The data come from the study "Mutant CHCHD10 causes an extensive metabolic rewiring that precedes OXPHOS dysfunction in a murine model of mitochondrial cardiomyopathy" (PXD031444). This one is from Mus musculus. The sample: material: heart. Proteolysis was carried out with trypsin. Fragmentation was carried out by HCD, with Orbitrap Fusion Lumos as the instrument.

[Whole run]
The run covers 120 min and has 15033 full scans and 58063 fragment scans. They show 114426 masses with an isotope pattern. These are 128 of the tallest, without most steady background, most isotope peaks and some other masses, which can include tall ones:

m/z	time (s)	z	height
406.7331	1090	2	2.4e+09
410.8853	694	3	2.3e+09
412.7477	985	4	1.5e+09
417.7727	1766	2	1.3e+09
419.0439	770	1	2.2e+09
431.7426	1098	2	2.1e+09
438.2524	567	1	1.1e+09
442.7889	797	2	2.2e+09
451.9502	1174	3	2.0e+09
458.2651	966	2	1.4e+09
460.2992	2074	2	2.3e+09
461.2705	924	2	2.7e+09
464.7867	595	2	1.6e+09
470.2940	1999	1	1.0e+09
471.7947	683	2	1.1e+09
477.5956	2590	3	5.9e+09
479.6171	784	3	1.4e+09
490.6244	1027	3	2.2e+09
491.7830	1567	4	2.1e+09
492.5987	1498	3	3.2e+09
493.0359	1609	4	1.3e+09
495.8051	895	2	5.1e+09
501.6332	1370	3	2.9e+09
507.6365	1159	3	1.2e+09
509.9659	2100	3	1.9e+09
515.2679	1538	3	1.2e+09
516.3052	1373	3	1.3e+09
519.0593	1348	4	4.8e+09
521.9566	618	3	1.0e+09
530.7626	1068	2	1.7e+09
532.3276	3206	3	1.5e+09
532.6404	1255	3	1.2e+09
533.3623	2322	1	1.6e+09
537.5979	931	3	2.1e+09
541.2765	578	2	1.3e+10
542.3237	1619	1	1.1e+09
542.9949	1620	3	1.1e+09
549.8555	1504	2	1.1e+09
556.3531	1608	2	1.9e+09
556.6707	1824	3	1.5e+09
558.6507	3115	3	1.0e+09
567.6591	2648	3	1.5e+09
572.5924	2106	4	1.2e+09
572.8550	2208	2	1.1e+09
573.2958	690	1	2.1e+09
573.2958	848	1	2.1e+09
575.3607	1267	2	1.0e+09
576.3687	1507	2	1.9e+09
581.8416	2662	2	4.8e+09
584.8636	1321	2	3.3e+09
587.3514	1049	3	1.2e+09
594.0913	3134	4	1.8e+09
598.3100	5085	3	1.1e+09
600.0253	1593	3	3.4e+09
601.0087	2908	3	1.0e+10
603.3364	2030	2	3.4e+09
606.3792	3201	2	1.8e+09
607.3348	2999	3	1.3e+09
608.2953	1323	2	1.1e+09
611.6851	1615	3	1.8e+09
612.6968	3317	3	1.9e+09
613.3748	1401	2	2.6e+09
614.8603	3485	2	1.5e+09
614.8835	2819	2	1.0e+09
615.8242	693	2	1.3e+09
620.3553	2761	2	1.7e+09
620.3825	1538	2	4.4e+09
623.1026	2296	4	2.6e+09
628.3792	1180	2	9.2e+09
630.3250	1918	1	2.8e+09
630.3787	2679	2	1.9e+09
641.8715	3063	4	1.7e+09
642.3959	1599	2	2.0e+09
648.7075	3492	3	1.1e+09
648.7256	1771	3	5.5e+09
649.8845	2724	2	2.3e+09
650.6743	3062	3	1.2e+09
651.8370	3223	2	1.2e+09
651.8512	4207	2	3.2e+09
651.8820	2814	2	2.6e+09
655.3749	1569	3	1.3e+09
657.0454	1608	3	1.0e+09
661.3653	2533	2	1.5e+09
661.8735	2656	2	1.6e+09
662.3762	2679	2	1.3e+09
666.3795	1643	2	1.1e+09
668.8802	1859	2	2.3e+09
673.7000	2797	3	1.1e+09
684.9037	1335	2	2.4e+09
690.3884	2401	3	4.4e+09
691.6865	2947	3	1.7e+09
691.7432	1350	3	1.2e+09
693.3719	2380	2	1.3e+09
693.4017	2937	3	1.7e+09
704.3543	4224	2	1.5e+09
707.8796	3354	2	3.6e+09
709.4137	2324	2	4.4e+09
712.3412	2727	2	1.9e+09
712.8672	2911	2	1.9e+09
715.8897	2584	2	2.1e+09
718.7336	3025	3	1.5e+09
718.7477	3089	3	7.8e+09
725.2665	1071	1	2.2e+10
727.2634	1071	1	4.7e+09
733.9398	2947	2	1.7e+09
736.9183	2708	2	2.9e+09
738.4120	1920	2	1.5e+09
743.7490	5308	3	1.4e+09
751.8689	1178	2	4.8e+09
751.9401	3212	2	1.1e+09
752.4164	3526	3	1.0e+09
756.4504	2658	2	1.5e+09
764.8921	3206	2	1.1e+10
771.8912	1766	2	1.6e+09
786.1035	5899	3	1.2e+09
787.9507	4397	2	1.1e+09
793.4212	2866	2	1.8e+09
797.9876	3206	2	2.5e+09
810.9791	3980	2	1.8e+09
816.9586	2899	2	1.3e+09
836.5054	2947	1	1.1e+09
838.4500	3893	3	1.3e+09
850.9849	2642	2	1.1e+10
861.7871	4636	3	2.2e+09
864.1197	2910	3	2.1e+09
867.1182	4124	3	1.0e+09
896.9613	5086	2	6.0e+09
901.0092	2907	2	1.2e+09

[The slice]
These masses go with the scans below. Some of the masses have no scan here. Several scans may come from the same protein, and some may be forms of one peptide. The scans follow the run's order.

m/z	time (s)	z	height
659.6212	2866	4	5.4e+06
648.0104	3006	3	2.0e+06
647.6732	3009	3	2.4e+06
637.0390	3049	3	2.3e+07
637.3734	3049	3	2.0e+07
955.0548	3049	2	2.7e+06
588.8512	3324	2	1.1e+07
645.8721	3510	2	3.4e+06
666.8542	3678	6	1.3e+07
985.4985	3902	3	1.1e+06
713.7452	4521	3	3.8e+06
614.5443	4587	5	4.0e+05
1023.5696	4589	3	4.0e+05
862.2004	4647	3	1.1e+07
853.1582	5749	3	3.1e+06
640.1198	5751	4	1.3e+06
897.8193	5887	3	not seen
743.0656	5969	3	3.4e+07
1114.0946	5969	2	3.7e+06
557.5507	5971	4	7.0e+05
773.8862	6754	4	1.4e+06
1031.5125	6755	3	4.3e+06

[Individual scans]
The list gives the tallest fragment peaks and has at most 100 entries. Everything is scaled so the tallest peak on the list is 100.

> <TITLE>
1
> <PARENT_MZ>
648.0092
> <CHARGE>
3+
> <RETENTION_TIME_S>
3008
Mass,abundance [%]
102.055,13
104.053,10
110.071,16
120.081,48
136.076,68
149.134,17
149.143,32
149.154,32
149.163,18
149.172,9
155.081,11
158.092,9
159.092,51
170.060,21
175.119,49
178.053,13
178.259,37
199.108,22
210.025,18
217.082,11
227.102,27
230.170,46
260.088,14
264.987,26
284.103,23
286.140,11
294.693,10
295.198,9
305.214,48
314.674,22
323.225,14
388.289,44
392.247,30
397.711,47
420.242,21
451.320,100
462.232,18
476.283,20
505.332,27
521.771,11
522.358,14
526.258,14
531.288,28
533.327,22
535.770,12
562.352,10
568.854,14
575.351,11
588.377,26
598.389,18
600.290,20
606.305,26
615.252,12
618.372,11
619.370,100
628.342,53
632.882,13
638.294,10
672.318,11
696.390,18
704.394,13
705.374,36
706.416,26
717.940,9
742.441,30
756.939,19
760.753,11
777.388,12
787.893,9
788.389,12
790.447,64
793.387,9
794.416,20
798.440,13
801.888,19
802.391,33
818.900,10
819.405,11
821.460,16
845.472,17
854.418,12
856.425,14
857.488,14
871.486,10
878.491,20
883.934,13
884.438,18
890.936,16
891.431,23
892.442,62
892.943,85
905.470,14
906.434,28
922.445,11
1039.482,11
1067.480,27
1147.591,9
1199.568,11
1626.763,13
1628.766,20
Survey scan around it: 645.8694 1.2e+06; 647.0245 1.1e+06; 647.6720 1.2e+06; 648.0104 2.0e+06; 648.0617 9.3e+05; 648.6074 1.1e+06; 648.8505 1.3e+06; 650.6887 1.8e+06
Interpretation: [+304.2071]-RMSDEFEGSFK[+304.2071] with an M+1 precursor, probability 0.99
Peak identities:
mz,ion
451.320,y1
598.389,y2
742.441,y4
871.486,y5
1147.591,y7
794.416,b4
397.711,b4++
462.232,b5++
535.770,b6++
1199.568,b7
600.290,b7++
672.318,b9++
777.388,b4-NH3
906.434,b5-NH3
102.055,immonium E
104.053,immonium M
120.081,immonium F
305.214,tag ion

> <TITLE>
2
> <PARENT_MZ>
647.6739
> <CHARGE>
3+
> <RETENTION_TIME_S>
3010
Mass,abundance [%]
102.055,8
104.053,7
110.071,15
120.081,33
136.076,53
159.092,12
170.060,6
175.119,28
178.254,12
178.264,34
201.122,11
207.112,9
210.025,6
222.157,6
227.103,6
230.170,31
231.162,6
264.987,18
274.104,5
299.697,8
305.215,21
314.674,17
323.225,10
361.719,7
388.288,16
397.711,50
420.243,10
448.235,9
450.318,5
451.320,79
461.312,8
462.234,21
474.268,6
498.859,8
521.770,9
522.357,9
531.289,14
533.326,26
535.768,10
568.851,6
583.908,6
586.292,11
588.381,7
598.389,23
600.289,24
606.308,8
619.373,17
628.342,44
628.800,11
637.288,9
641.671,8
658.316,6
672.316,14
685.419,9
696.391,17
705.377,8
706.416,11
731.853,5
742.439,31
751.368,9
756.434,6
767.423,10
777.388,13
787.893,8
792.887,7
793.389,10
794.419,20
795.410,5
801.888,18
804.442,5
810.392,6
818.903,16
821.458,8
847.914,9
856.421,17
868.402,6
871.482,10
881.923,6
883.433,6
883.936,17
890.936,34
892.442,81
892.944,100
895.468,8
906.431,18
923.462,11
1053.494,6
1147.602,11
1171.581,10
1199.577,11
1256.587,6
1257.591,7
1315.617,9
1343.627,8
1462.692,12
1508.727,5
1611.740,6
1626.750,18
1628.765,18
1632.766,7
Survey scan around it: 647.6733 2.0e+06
Interpretation: [+304.2071]-RMSDEFEGSFK[+304.2071], probability 0.99
Peak identities:
mz,ion
451.320,y1
598.389,y2
299.697,y2++
685.419,y3
742.439,y4
871.482,y5
1147.602,y7
461.312,b1
231.162,b1++
794.419,b4
397.711,b4++
923.462,b5
462.234,b5++
535.768,b6++
1199.577,b7
600.289,b7++
1256.587,b8
628.800,b8++
1343.627,b9
672.316,b9++
1462.692,y10-H2O
731.853,y10-H2O++
777.388,b4-NH3
906.431,b5-NH3
1053.494,b6-NH3
895.468,a5
1171.581,a7
641.671,parent-H2O+++
274.104,internal EGS
102.055,immonium E
104.053,immonium M
120.081,immonium F
305.215,tag ion
1257.591,b8 M+1

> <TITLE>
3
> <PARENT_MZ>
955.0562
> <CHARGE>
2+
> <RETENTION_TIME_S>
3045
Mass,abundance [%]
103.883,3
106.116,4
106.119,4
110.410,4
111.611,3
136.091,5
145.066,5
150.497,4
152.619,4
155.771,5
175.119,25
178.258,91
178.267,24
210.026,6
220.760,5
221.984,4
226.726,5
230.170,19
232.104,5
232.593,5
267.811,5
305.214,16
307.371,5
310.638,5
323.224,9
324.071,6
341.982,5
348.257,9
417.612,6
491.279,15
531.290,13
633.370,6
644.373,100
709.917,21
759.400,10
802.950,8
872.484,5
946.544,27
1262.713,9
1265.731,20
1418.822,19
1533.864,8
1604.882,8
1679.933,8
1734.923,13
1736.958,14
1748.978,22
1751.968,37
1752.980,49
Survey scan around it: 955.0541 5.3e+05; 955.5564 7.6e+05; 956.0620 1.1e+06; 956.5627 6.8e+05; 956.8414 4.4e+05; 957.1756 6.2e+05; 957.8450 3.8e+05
Interpretation: [+304.2071]-ADNK[+304.2071]LDINLER, probability 0.99
Peak identities:
mz,ion
175.119,y1
531.290,y4
644.373,y5
759.400,y6
872.484,y7
1418.822,y9
709.917,y9++
1533.864,y10
491.279,b2
1265.731,b6
633.370,b6++
348.257,a1
946.544,parent-NH3++
305.214,tag ion

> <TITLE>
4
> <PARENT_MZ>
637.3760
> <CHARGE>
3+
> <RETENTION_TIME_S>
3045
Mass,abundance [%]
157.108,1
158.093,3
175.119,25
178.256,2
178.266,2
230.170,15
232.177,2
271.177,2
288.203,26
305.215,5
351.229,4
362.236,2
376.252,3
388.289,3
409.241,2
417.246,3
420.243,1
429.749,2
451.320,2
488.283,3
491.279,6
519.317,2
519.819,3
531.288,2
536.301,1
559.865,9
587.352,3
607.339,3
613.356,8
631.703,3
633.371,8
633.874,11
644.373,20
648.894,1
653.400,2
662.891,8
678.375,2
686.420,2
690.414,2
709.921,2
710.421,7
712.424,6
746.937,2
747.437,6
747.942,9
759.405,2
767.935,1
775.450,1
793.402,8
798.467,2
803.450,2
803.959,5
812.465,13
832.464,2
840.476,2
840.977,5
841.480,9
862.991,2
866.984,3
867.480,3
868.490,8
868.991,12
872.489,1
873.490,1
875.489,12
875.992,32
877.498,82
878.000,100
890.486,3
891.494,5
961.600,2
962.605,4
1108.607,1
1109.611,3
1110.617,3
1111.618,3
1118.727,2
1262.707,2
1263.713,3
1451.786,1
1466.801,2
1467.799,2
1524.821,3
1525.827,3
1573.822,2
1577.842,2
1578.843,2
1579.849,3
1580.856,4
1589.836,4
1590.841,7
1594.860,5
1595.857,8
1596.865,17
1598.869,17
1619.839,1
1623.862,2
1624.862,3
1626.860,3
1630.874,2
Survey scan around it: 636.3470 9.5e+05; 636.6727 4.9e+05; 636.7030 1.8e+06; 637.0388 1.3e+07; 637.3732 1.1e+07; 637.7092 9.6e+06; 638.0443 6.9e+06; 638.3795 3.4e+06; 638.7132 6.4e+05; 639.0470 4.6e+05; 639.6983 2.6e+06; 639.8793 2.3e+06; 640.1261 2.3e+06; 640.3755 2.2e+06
Interpretation: [+304.2071]-ADNK[+304.2071]LDINLER with an M+1 precursor, probability 0.85
Peak identities:
mz,ion
175.119,y1
417.246,y3
531.288,y4
644.373,y5
759.405,y6
872.489,y7
709.921,y9++
376.252,b1
491.279,b2
519.317,b4++
633.371,b6++
746.937,b8++
157.108,y1-H2O
158.093,y1-NH3
305.215,tag ion
519.819,b4++ M+1
633.874,b6++ M+1
710.421,y9++ M+1
747.437,b8++ M+1
747.942,b8++ M+2
873.490,y7 M+1

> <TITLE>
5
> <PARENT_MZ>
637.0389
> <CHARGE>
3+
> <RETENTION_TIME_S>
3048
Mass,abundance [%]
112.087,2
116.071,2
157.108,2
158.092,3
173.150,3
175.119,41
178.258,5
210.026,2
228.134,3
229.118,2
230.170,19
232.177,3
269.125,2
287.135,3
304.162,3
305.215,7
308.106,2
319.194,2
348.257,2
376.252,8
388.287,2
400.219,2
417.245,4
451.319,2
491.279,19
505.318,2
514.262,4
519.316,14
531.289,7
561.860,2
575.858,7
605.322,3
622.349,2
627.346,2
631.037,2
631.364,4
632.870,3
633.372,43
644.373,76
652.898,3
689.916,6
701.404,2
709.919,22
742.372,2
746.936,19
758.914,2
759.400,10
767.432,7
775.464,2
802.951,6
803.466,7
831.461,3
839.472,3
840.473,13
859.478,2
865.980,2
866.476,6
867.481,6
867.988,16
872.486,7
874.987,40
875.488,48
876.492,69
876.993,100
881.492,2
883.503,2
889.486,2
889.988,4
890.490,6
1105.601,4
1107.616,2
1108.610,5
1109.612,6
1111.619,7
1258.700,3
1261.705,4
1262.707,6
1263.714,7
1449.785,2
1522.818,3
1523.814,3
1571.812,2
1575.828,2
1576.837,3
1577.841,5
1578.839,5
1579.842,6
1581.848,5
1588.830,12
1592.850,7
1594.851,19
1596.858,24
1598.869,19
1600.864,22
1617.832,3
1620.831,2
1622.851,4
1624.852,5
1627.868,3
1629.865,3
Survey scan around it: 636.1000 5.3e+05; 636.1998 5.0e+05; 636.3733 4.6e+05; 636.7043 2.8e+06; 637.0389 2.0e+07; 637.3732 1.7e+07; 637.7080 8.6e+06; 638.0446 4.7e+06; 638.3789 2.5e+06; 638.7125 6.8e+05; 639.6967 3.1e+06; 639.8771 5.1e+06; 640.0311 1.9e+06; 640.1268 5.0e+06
The same neutral mass as scan 3, at another charge and at about the same time. Shared peaks include scan 3's b2, b6++, y1, y4, y5, y6, y7 and y9++.
Interpretation: [+304.2071]-ADNK[+304.2071]LDINLER, probability 0.99
Peak identities:
mz,ion
175.119,y1
304.162,y2
417.245,y3
531.289,y4
644.373,y5
759.400,y6
872.486,y7
652.898,y8++
709.919,y9++
767.432,y10++
376.252,b1
491.279,b2
605.322,b3
519.316,b4++
575.858,b5++
633.372,b6++
689.916,b7++
746.936,b8++
157.108,y1-H2O
158.092,y1-NH3
287.135,y2-NH3
400.219,y3-NH3
514.262,y4-NH3
627.346,y5-NH3
742.372,y6-NH3
701.404,y9-NH3++
758.914,y10-NH3++
859.478,b10-NH3++
348.257,a1
631.037,parent-H2O+++
631.364,parent-NH3+++
775.464,internal DNK[+304.2071]L
112.087,immonium R-NH3
305.215,tag ion

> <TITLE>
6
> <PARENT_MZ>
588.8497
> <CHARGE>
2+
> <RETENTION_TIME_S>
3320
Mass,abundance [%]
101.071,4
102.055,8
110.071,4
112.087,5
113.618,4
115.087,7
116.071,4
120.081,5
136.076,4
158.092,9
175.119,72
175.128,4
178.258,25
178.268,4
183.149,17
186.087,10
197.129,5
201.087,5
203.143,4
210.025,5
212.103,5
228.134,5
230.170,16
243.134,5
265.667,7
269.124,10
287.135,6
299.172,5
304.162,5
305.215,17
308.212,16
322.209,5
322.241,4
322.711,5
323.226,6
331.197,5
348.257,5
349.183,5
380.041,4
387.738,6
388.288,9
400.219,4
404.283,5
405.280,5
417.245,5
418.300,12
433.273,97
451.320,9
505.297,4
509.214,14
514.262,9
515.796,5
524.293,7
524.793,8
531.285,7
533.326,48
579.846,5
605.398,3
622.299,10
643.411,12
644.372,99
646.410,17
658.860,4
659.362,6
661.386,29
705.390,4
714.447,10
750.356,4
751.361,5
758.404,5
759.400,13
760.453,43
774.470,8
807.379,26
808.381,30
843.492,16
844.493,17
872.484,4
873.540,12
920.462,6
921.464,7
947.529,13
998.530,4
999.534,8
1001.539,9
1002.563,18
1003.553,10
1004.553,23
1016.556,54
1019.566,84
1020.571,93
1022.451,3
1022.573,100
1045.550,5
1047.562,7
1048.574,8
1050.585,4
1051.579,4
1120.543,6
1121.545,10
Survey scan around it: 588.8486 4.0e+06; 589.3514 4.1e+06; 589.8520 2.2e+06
Against scan 5, this peptide measures about 732.41 Da lighter. Recurring here: that scan's y1, y2, y3, y4, y5 and y6.
Interpretation: [+304.2071]-LDINLER, probability 0.85
Peak identities:
mz,ion
175.119,y1
304.162,y2
417.245,y3
531.285,y4
644.372,y5
759.400,y6
418.300,b1
533.326,b2
646.410,b3
760.453,b4
873.540,b5
158.092,y1-NH3
287.135,y2-NH3
400.219,y3-NH3
514.262,y4-NH3
579.846,parent-H2O++
102.055,immonium E
112.087,immonium R-NH3
305.215,tag ion
Probably co-isolated: [+304.2071]-QPIAEIGQIC[+57.0215]SSR (3+), giving y3 349.183, y4 509.214, y5 622.299, b3 643.411, b4 714.447, y6 750.356, y7 807.379, b5 843.492, y8 920.462, y10 1120.543

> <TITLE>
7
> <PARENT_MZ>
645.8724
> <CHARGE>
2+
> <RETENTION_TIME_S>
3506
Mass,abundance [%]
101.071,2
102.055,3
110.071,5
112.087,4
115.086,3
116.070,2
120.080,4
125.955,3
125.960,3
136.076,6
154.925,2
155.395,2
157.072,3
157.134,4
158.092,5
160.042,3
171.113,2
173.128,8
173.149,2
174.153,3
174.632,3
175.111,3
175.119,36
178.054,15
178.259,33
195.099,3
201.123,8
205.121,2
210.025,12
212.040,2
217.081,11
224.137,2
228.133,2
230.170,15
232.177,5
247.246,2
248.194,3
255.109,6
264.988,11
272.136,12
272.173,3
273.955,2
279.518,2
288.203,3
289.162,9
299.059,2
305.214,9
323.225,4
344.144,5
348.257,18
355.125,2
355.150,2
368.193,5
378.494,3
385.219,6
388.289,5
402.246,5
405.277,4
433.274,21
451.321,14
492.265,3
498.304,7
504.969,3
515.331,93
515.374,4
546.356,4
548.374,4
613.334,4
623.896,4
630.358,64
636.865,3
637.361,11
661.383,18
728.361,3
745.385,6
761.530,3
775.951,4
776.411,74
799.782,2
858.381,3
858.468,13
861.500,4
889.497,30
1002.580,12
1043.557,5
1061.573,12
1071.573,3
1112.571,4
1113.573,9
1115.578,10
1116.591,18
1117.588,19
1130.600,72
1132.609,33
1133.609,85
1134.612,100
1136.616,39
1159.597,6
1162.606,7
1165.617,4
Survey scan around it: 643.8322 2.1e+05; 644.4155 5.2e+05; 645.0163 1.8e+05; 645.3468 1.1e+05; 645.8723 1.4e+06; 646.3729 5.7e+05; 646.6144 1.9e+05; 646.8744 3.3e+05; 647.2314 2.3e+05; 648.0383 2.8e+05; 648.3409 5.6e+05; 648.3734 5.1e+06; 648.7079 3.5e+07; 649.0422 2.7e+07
Interpretation: [+304.2071]-QLDDLLNR, probability 0.99
Peak identities:
mz,ion
175.119,y1
289.162,y2
402.246,y3
515.331,y4
630.358,y5
745.385,y6
858.468,y7
433.274,b1
546.356,b2
661.383,b3
776.411,b4
889.497,b5
1002.580,b6
158.092,y1-NH3
272.136,y2-NH3
385.219,y3-NH3
498.304,y4-NH3
613.334,y5-NH3
728.361,y6-NH3
405.277,a1
861.500,a5
636.865,parent-H2O++
637.361,parent-NH3++
344.144,internal LDD
101.071,immonium Q
112.087,immonium R-NH3
305.214,tag ion

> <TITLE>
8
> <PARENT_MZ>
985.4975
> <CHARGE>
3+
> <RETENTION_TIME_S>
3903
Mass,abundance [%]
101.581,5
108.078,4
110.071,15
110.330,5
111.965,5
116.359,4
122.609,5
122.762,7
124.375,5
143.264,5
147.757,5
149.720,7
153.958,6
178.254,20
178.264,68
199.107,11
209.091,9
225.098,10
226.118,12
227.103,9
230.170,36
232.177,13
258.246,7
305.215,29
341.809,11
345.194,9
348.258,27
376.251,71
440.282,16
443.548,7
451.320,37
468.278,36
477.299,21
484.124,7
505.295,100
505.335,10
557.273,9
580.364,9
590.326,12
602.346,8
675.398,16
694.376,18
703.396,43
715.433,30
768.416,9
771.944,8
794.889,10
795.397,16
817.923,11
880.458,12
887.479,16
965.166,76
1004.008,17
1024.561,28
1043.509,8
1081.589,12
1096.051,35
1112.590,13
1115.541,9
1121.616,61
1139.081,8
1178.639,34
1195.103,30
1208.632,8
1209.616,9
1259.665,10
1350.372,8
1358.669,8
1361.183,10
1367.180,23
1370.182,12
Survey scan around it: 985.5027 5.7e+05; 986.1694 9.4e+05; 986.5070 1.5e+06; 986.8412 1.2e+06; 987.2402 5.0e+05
Interpretation: [+304.2071]-YPEWLQSHQDSTPPEQFEK[+304.2071], probability 0.99
Peak identities:
mz,ion
451.320,y1
580.364,y2
1081.589,y6
1178.639,y7
468.278,b1
694.376,b3
880.458,b4
1208.632,b7
794.889,b10++
440.282,a1
557.273,internal EWLQ
110.071,immonium H
305.215,tag ion
795.397,b10++ M+1

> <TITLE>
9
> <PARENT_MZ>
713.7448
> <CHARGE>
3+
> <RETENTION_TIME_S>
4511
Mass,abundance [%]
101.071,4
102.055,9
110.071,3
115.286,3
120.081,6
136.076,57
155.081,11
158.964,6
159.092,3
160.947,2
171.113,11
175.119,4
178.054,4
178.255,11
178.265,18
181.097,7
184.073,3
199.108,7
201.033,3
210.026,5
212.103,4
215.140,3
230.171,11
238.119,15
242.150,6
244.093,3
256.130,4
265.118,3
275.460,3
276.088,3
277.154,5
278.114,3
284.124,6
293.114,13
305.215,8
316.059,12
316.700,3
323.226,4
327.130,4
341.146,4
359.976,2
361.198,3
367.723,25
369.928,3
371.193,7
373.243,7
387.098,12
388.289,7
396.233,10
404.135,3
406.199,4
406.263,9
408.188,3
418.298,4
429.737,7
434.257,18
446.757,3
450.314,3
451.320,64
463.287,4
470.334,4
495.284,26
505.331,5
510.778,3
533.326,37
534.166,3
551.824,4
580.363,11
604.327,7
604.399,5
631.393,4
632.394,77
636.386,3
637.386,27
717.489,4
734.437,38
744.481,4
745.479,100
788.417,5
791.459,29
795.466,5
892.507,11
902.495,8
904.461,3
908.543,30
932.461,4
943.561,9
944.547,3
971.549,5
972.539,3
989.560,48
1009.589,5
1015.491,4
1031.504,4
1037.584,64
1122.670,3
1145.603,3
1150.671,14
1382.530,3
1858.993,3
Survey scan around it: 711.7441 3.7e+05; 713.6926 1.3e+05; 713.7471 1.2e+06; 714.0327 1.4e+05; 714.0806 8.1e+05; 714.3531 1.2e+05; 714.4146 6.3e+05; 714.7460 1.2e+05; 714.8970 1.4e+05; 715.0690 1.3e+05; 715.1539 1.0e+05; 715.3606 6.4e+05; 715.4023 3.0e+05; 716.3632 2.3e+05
Interpretation: [+304.2071]-EVVLYEIPTGPGEK[+304.2071], probability 0.99
Peak identities:
mz,ion
451.320,y1
580.363,y2
637.386,y3
734.437,y4
367.723,y4++
791.459,y5
396.233,y5++
892.507,y6
446.757,y6++
989.560,y7
495.284,y7++
551.824,y8++
434.257,b1
533.326,b2
632.394,b3
745.479,b4
908.543,b5
1037.584,b6
1150.671,b7
971.549,y7-H2O
972.539,y7-NH3
406.263,a1
505.331,a2
604.399,a3
717.489,a4
1009.589,a6
1122.670,a7
155.081,internal GP
171.113,internal PT-CO
181.097,internal PT-H2O
199.108,internal PT
212.103,internal GPG
238.119,internal PTG-H2O
256.130,internal PTG
265.118,internal YE-CO
277.154,internal LY
284.124,internal PGE
293.114,internal YE
341.146,internal GPGE
406.199,internal LYE
102.055,immonium E
136.076,immonium Y
305.215,tag ion

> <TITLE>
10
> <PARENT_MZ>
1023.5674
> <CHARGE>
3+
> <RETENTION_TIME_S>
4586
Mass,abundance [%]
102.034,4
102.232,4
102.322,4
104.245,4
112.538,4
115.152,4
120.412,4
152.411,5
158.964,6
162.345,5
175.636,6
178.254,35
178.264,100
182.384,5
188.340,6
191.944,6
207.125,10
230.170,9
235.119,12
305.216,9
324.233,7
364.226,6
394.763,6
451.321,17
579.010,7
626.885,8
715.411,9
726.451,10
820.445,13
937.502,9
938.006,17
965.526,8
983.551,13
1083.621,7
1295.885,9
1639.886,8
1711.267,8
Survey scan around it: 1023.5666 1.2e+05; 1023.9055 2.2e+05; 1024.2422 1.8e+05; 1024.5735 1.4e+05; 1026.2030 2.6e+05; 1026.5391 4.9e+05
Interpretation: [+304.2071]-AMK[+304.2071]ELAEEEPHLVEQFQK[+304.2071], probability 0.90
Peak identities:
mz,ion
451.321,y1
726.451,y3
983.551,y5
715.411,y9++
626.885,b6++
1639.886,b9
820.445,b9++
937.502,b11++
305.216,tag ion
938.006,b11++ M+1

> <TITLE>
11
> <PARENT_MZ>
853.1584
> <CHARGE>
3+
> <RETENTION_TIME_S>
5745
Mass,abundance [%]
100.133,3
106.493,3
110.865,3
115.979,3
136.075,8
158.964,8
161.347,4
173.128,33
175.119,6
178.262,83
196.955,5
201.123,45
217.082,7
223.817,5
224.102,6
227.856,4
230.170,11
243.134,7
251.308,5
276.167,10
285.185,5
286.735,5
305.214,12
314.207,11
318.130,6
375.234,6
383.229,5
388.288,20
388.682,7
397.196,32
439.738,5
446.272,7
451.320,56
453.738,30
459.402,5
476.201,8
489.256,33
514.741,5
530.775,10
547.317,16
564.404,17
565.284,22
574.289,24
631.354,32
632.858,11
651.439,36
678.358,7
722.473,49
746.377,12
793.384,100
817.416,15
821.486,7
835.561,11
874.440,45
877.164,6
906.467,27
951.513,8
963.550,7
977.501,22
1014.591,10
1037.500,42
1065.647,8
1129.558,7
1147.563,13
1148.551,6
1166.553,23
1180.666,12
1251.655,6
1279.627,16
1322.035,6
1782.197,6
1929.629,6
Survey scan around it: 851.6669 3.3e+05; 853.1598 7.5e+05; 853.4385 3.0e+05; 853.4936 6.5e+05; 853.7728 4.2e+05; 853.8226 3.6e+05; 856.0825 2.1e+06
Interpretation: SIISETSNK[+304.2071]IDTEIASLK[+304.2071], probability 0.99
Peak identities:
mz,ion
451.320,y1
564.404,y2
651.439,y3
722.473,y4
835.561,y5
1065.647,y7
1180.666,y8
1014.591,y13++
201.123,b2
314.207,b3
632.858,b9++
383.229,b4-H2O
173.128,a2
318.130,internal SET
305.214,tag ion

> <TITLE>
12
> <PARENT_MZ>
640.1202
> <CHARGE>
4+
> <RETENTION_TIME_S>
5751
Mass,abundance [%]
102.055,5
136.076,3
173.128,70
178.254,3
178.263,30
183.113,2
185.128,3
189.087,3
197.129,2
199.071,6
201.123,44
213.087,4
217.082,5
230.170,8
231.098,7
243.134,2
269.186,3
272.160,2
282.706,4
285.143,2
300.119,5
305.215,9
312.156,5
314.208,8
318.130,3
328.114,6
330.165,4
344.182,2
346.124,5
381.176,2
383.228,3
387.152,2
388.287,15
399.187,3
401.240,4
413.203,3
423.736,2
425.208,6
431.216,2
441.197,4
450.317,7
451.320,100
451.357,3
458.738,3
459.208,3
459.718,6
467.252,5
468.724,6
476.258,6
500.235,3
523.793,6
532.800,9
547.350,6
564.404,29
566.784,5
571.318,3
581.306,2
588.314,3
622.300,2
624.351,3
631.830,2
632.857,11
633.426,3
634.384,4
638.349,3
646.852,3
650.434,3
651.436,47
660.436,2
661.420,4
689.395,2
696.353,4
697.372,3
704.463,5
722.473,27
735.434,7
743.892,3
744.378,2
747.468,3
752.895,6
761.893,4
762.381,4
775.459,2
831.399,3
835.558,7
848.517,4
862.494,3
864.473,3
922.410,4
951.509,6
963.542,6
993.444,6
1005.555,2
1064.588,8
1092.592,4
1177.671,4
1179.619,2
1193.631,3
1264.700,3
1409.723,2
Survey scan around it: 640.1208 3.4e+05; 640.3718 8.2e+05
Same neutral mass as scan 11, at another charge and at about the same time. The peaks in common include that scan's b2, b3, b9++, y1, y2, y3, y4 and y5.
Interpretation: SIISETSNK[+304.2071]IDTEIASLK[+304.2071], probability 0.99
Peak identities:
mz,ion
451.320,y1
564.404,y2
282.706,y2++
651.436,y3
722.473,y4
835.558,y5
201.123,b2
314.208,b3
401.240,b4
1264.700,b9
632.857,b9++
689.395,b10++
633.426,y3-H2O
704.463,y4-H2O
183.113,b2-H2O
383.228,b4-H2O
173.128,a2
185.128,internal IA
189.087,internal TS
199.071,internal SE-H2O
213.087,internal ET-H2O
217.082,internal SE
231.098,internal ET
243.134,internal EI
272.160,internal IAS
300.119,internal SET-H2O
312.156,internal ISE-H2O
318.130,internal SET
328.114,internal DTE-H2O
330.165,internal ISE
344.182,internal TEI
346.124,internal DTE
431.216,internal ISET
459.208,internal IDTE
547.350,internal NK[+304.2071]
634.384,internal SNK[+304.2071]
660.436,internal NK[+304.2071]I
661.420,internal K[+304.2071]ID
735.434,internal TSNK[+304.2071]
747.468,internal SNK[+304.2071]I
775.459,internal NK[+304.2071]ID
102.055,immonium E
305.215,tag ion

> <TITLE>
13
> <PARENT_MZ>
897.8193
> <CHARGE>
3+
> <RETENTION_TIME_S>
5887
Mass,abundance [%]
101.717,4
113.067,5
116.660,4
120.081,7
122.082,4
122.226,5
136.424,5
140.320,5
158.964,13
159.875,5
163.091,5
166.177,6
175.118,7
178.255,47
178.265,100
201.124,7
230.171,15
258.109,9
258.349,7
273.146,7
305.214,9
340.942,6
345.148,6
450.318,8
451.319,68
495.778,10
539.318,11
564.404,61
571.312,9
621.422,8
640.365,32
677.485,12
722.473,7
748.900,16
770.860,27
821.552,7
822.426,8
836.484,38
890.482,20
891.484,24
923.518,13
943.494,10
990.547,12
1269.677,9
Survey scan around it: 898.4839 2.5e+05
Interpretation: [+304.2071]-AYTPVSSDDDQGFVDLIIK[+304.2071], probability 0.90
Peak identities:
mz,ion
451.319,y1
564.404,y2
677.485,y3
539.318,b2
640.365,b3
836.484,b5
923.518,b6
120.081,immonium F
305.214,tag ion

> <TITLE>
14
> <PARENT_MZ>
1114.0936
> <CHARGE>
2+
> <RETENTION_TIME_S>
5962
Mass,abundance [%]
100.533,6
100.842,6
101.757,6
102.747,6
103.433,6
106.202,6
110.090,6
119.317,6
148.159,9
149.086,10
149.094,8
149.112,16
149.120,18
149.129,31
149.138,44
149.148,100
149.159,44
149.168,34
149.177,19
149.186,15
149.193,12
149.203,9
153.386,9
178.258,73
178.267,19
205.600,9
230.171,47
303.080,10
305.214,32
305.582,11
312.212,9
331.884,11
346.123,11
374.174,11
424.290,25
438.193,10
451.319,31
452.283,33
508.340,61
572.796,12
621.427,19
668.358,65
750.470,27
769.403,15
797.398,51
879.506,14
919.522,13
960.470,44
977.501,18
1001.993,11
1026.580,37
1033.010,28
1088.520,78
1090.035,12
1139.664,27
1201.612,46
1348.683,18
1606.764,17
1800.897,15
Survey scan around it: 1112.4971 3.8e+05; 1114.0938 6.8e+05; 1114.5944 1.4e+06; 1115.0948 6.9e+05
Interpretation: [+304.2071]-FTDEYQLFEELGK[+304.2071], probability 0.99
Peak identities:
mz,ion
451.319,y1
508.340,y2
621.427,y3
750.470,y4
879.506,y5
1026.580,y6
1139.664,y7
452.283,b1
668.358,b3
797.398,b4
960.470,b5
1088.520,b6
1201.612,b7
1348.683,b8
1606.764,b10
424.290,a1
769.403,a4
346.123,internal TDE
305.214,tag ion

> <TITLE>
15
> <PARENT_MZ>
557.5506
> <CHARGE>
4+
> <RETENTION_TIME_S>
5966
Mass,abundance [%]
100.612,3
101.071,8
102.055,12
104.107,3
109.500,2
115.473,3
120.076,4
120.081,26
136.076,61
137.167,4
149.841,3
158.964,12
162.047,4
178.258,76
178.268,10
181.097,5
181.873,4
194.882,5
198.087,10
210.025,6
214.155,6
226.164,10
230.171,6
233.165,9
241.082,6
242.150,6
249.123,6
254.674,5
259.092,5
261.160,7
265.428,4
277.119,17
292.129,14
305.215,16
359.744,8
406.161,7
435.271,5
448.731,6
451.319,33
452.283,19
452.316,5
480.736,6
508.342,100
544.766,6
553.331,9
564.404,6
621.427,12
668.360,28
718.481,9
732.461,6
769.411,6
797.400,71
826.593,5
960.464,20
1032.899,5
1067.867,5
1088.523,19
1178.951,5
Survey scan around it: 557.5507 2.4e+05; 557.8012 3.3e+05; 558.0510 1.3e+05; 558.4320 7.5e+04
The same neutral mass as scan 14, at another charge and at about the same time. The peaks in common include scan 14's b1, b3, b4, b5, b6, y1, y2 and y3.
Interpretation: [+304.2071]-FTDEYQLFEELGK[+304.2071], probability 0.99
Peak identities:
mz,ion
451.319,y1
226.164,y1++
508.342,y2
254.674,y2++
621.427,y3
452.283,b1
553.331,b2
668.360,b3
797.400,b4
960.464,b5
1088.523,b6
732.461,y4-H2O
769.411,a4
214.155,internal QL-CO
233.165,internal LF-CO
241.082,internal EE-H2O
242.150,internal QL
249.123,internal FE-CO
259.092,internal EE
261.160,internal LF
277.119,internal FE
292.129,internal YQ
406.161,internal FEE
101.071,immonium Q
102.055,immonium E
120.081,immonium F
136.076,immonium Y
305.215,tag ion

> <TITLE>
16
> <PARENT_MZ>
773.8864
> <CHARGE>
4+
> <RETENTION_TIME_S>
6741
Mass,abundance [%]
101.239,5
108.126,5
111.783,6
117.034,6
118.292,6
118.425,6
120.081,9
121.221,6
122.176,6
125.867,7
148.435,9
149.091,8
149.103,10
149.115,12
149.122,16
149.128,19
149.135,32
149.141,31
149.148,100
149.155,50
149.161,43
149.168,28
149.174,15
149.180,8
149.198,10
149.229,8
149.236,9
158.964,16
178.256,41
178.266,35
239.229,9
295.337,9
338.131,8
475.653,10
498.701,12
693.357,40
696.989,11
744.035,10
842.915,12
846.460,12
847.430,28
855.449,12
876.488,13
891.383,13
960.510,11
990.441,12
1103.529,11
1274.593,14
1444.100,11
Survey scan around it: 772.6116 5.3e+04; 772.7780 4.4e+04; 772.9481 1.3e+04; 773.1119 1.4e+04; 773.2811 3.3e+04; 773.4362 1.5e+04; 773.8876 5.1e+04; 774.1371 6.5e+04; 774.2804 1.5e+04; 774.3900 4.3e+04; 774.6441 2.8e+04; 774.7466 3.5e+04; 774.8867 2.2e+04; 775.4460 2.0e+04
Interpretation: [+304.2071]-IC[+57.0215]DPGLTAFEPEALGNLVEGMDFHR, probability 0.90
Peak identities:
mz,ion
891.383,y7
990.441,y8
1103.529,y9
1274.593,y11
842.915,y15++
693.357,b3
847.430,b5
960.510,b6
120.081,immonium F

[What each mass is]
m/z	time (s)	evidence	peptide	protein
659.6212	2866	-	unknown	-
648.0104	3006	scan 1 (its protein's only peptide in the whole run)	[+304.2071]-RMSDEFEGSFK[+304.2071] with an M+1 precursor	Bad (rests on one peptide)
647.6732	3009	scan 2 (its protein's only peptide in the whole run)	[+304.2071]-RMSDEFEGSFK[+304.2071]	Bad (rests on one peptide)
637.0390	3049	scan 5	[+304.2071]-ADNK[+304.2071]LDINLER	Ccdc90b
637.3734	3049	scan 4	[+304.2071]-ADNK[+304.2071]LDINLER with an M+1 precursor	Ccdc90b
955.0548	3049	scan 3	[+304.2071]-ADNK[+304.2071]LDINLER	Ccdc90b
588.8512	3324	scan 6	[+304.2071]-LDINLER	Ccdc90b
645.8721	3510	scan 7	[+304.2071]-QLDDLLNR	Vars2
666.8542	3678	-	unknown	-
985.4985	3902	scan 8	[+304.2071]-YPEWLQSHQDSTPPEQFEK[+304.2071]	Pex19
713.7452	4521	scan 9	[+304.2071]-EVVLYEIPTGPGEK[+304.2071]	Vars2
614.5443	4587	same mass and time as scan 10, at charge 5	[+304.2071]-AMK[+304.2071]ELAEEEPHLVEQFQK[+304.2071]	Pex19
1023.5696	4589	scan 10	[+304.2071]-AMK[+304.2071]ELAEEEPHLVEQFQK[+304.2071]	Pex19
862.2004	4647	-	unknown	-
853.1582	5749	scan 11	SIISETSNK[+304.2071]IDTEIASLK[+304.2071]	Ccdc90b
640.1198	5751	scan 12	SIISETSNK[+304.2071]IDTEIASLK[+304.2071]	Ccdc90b
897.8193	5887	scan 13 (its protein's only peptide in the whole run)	[+304.2071]-AYTPVSSDDDQGFVDLIIK[+304.2071]	Cyb5r2 (rests on one peptide)
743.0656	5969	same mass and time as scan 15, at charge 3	[+304.2071]-FTDEYQLFEELGK[+304.2071]	Camk2d
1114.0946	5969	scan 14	[+304.2071]-FTDEYQLFEELGK[+304.2071]	Camk2d
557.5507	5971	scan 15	[+304.2071]-FTDEYQLFEELGK[+304.2071]	Camk2d
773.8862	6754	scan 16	[+304.2071]-IC[+57.0215]DPGLTAFEPEALGNLVEGMDFHR	Camk2d
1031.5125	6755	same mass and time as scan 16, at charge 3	[+304.2071]-IC[+57.0215]DPGLTAFEPEALGNLVEGMDFHR	Camk2d

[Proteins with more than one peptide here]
- Scans 3, 4, 5, 6, 11 and 12: 3 peptides of Coiled-coil domain-containing protein 90B, mitochondrial (Ccdc90b, Q8C3X2). These scans cover residues 164-174 and 204-221 of its 256 residues.
- Scans 7 and 9: 2 peptides of Valine--tRNA ligase, mitochondrial (Vars2, Q3U2A8). These scans cover residues 80-93 and 1010-1017 of its 1060 residues.
- Scans 8 and 10: 2 peptides of Peroxisomal biogenesis factor 19 (Pex19, Q8VCI5). These scans cover residues 90-107 and 199-217 of its 299 residues.
- Scans 14, 15 and 16: 2 peptides of Calcium/calmodulin-dependent protein kinase type II subunit delta (Camk2d, Q6PHZ2). These scans cover residues 10-22 and 372-396 of its 499 residues.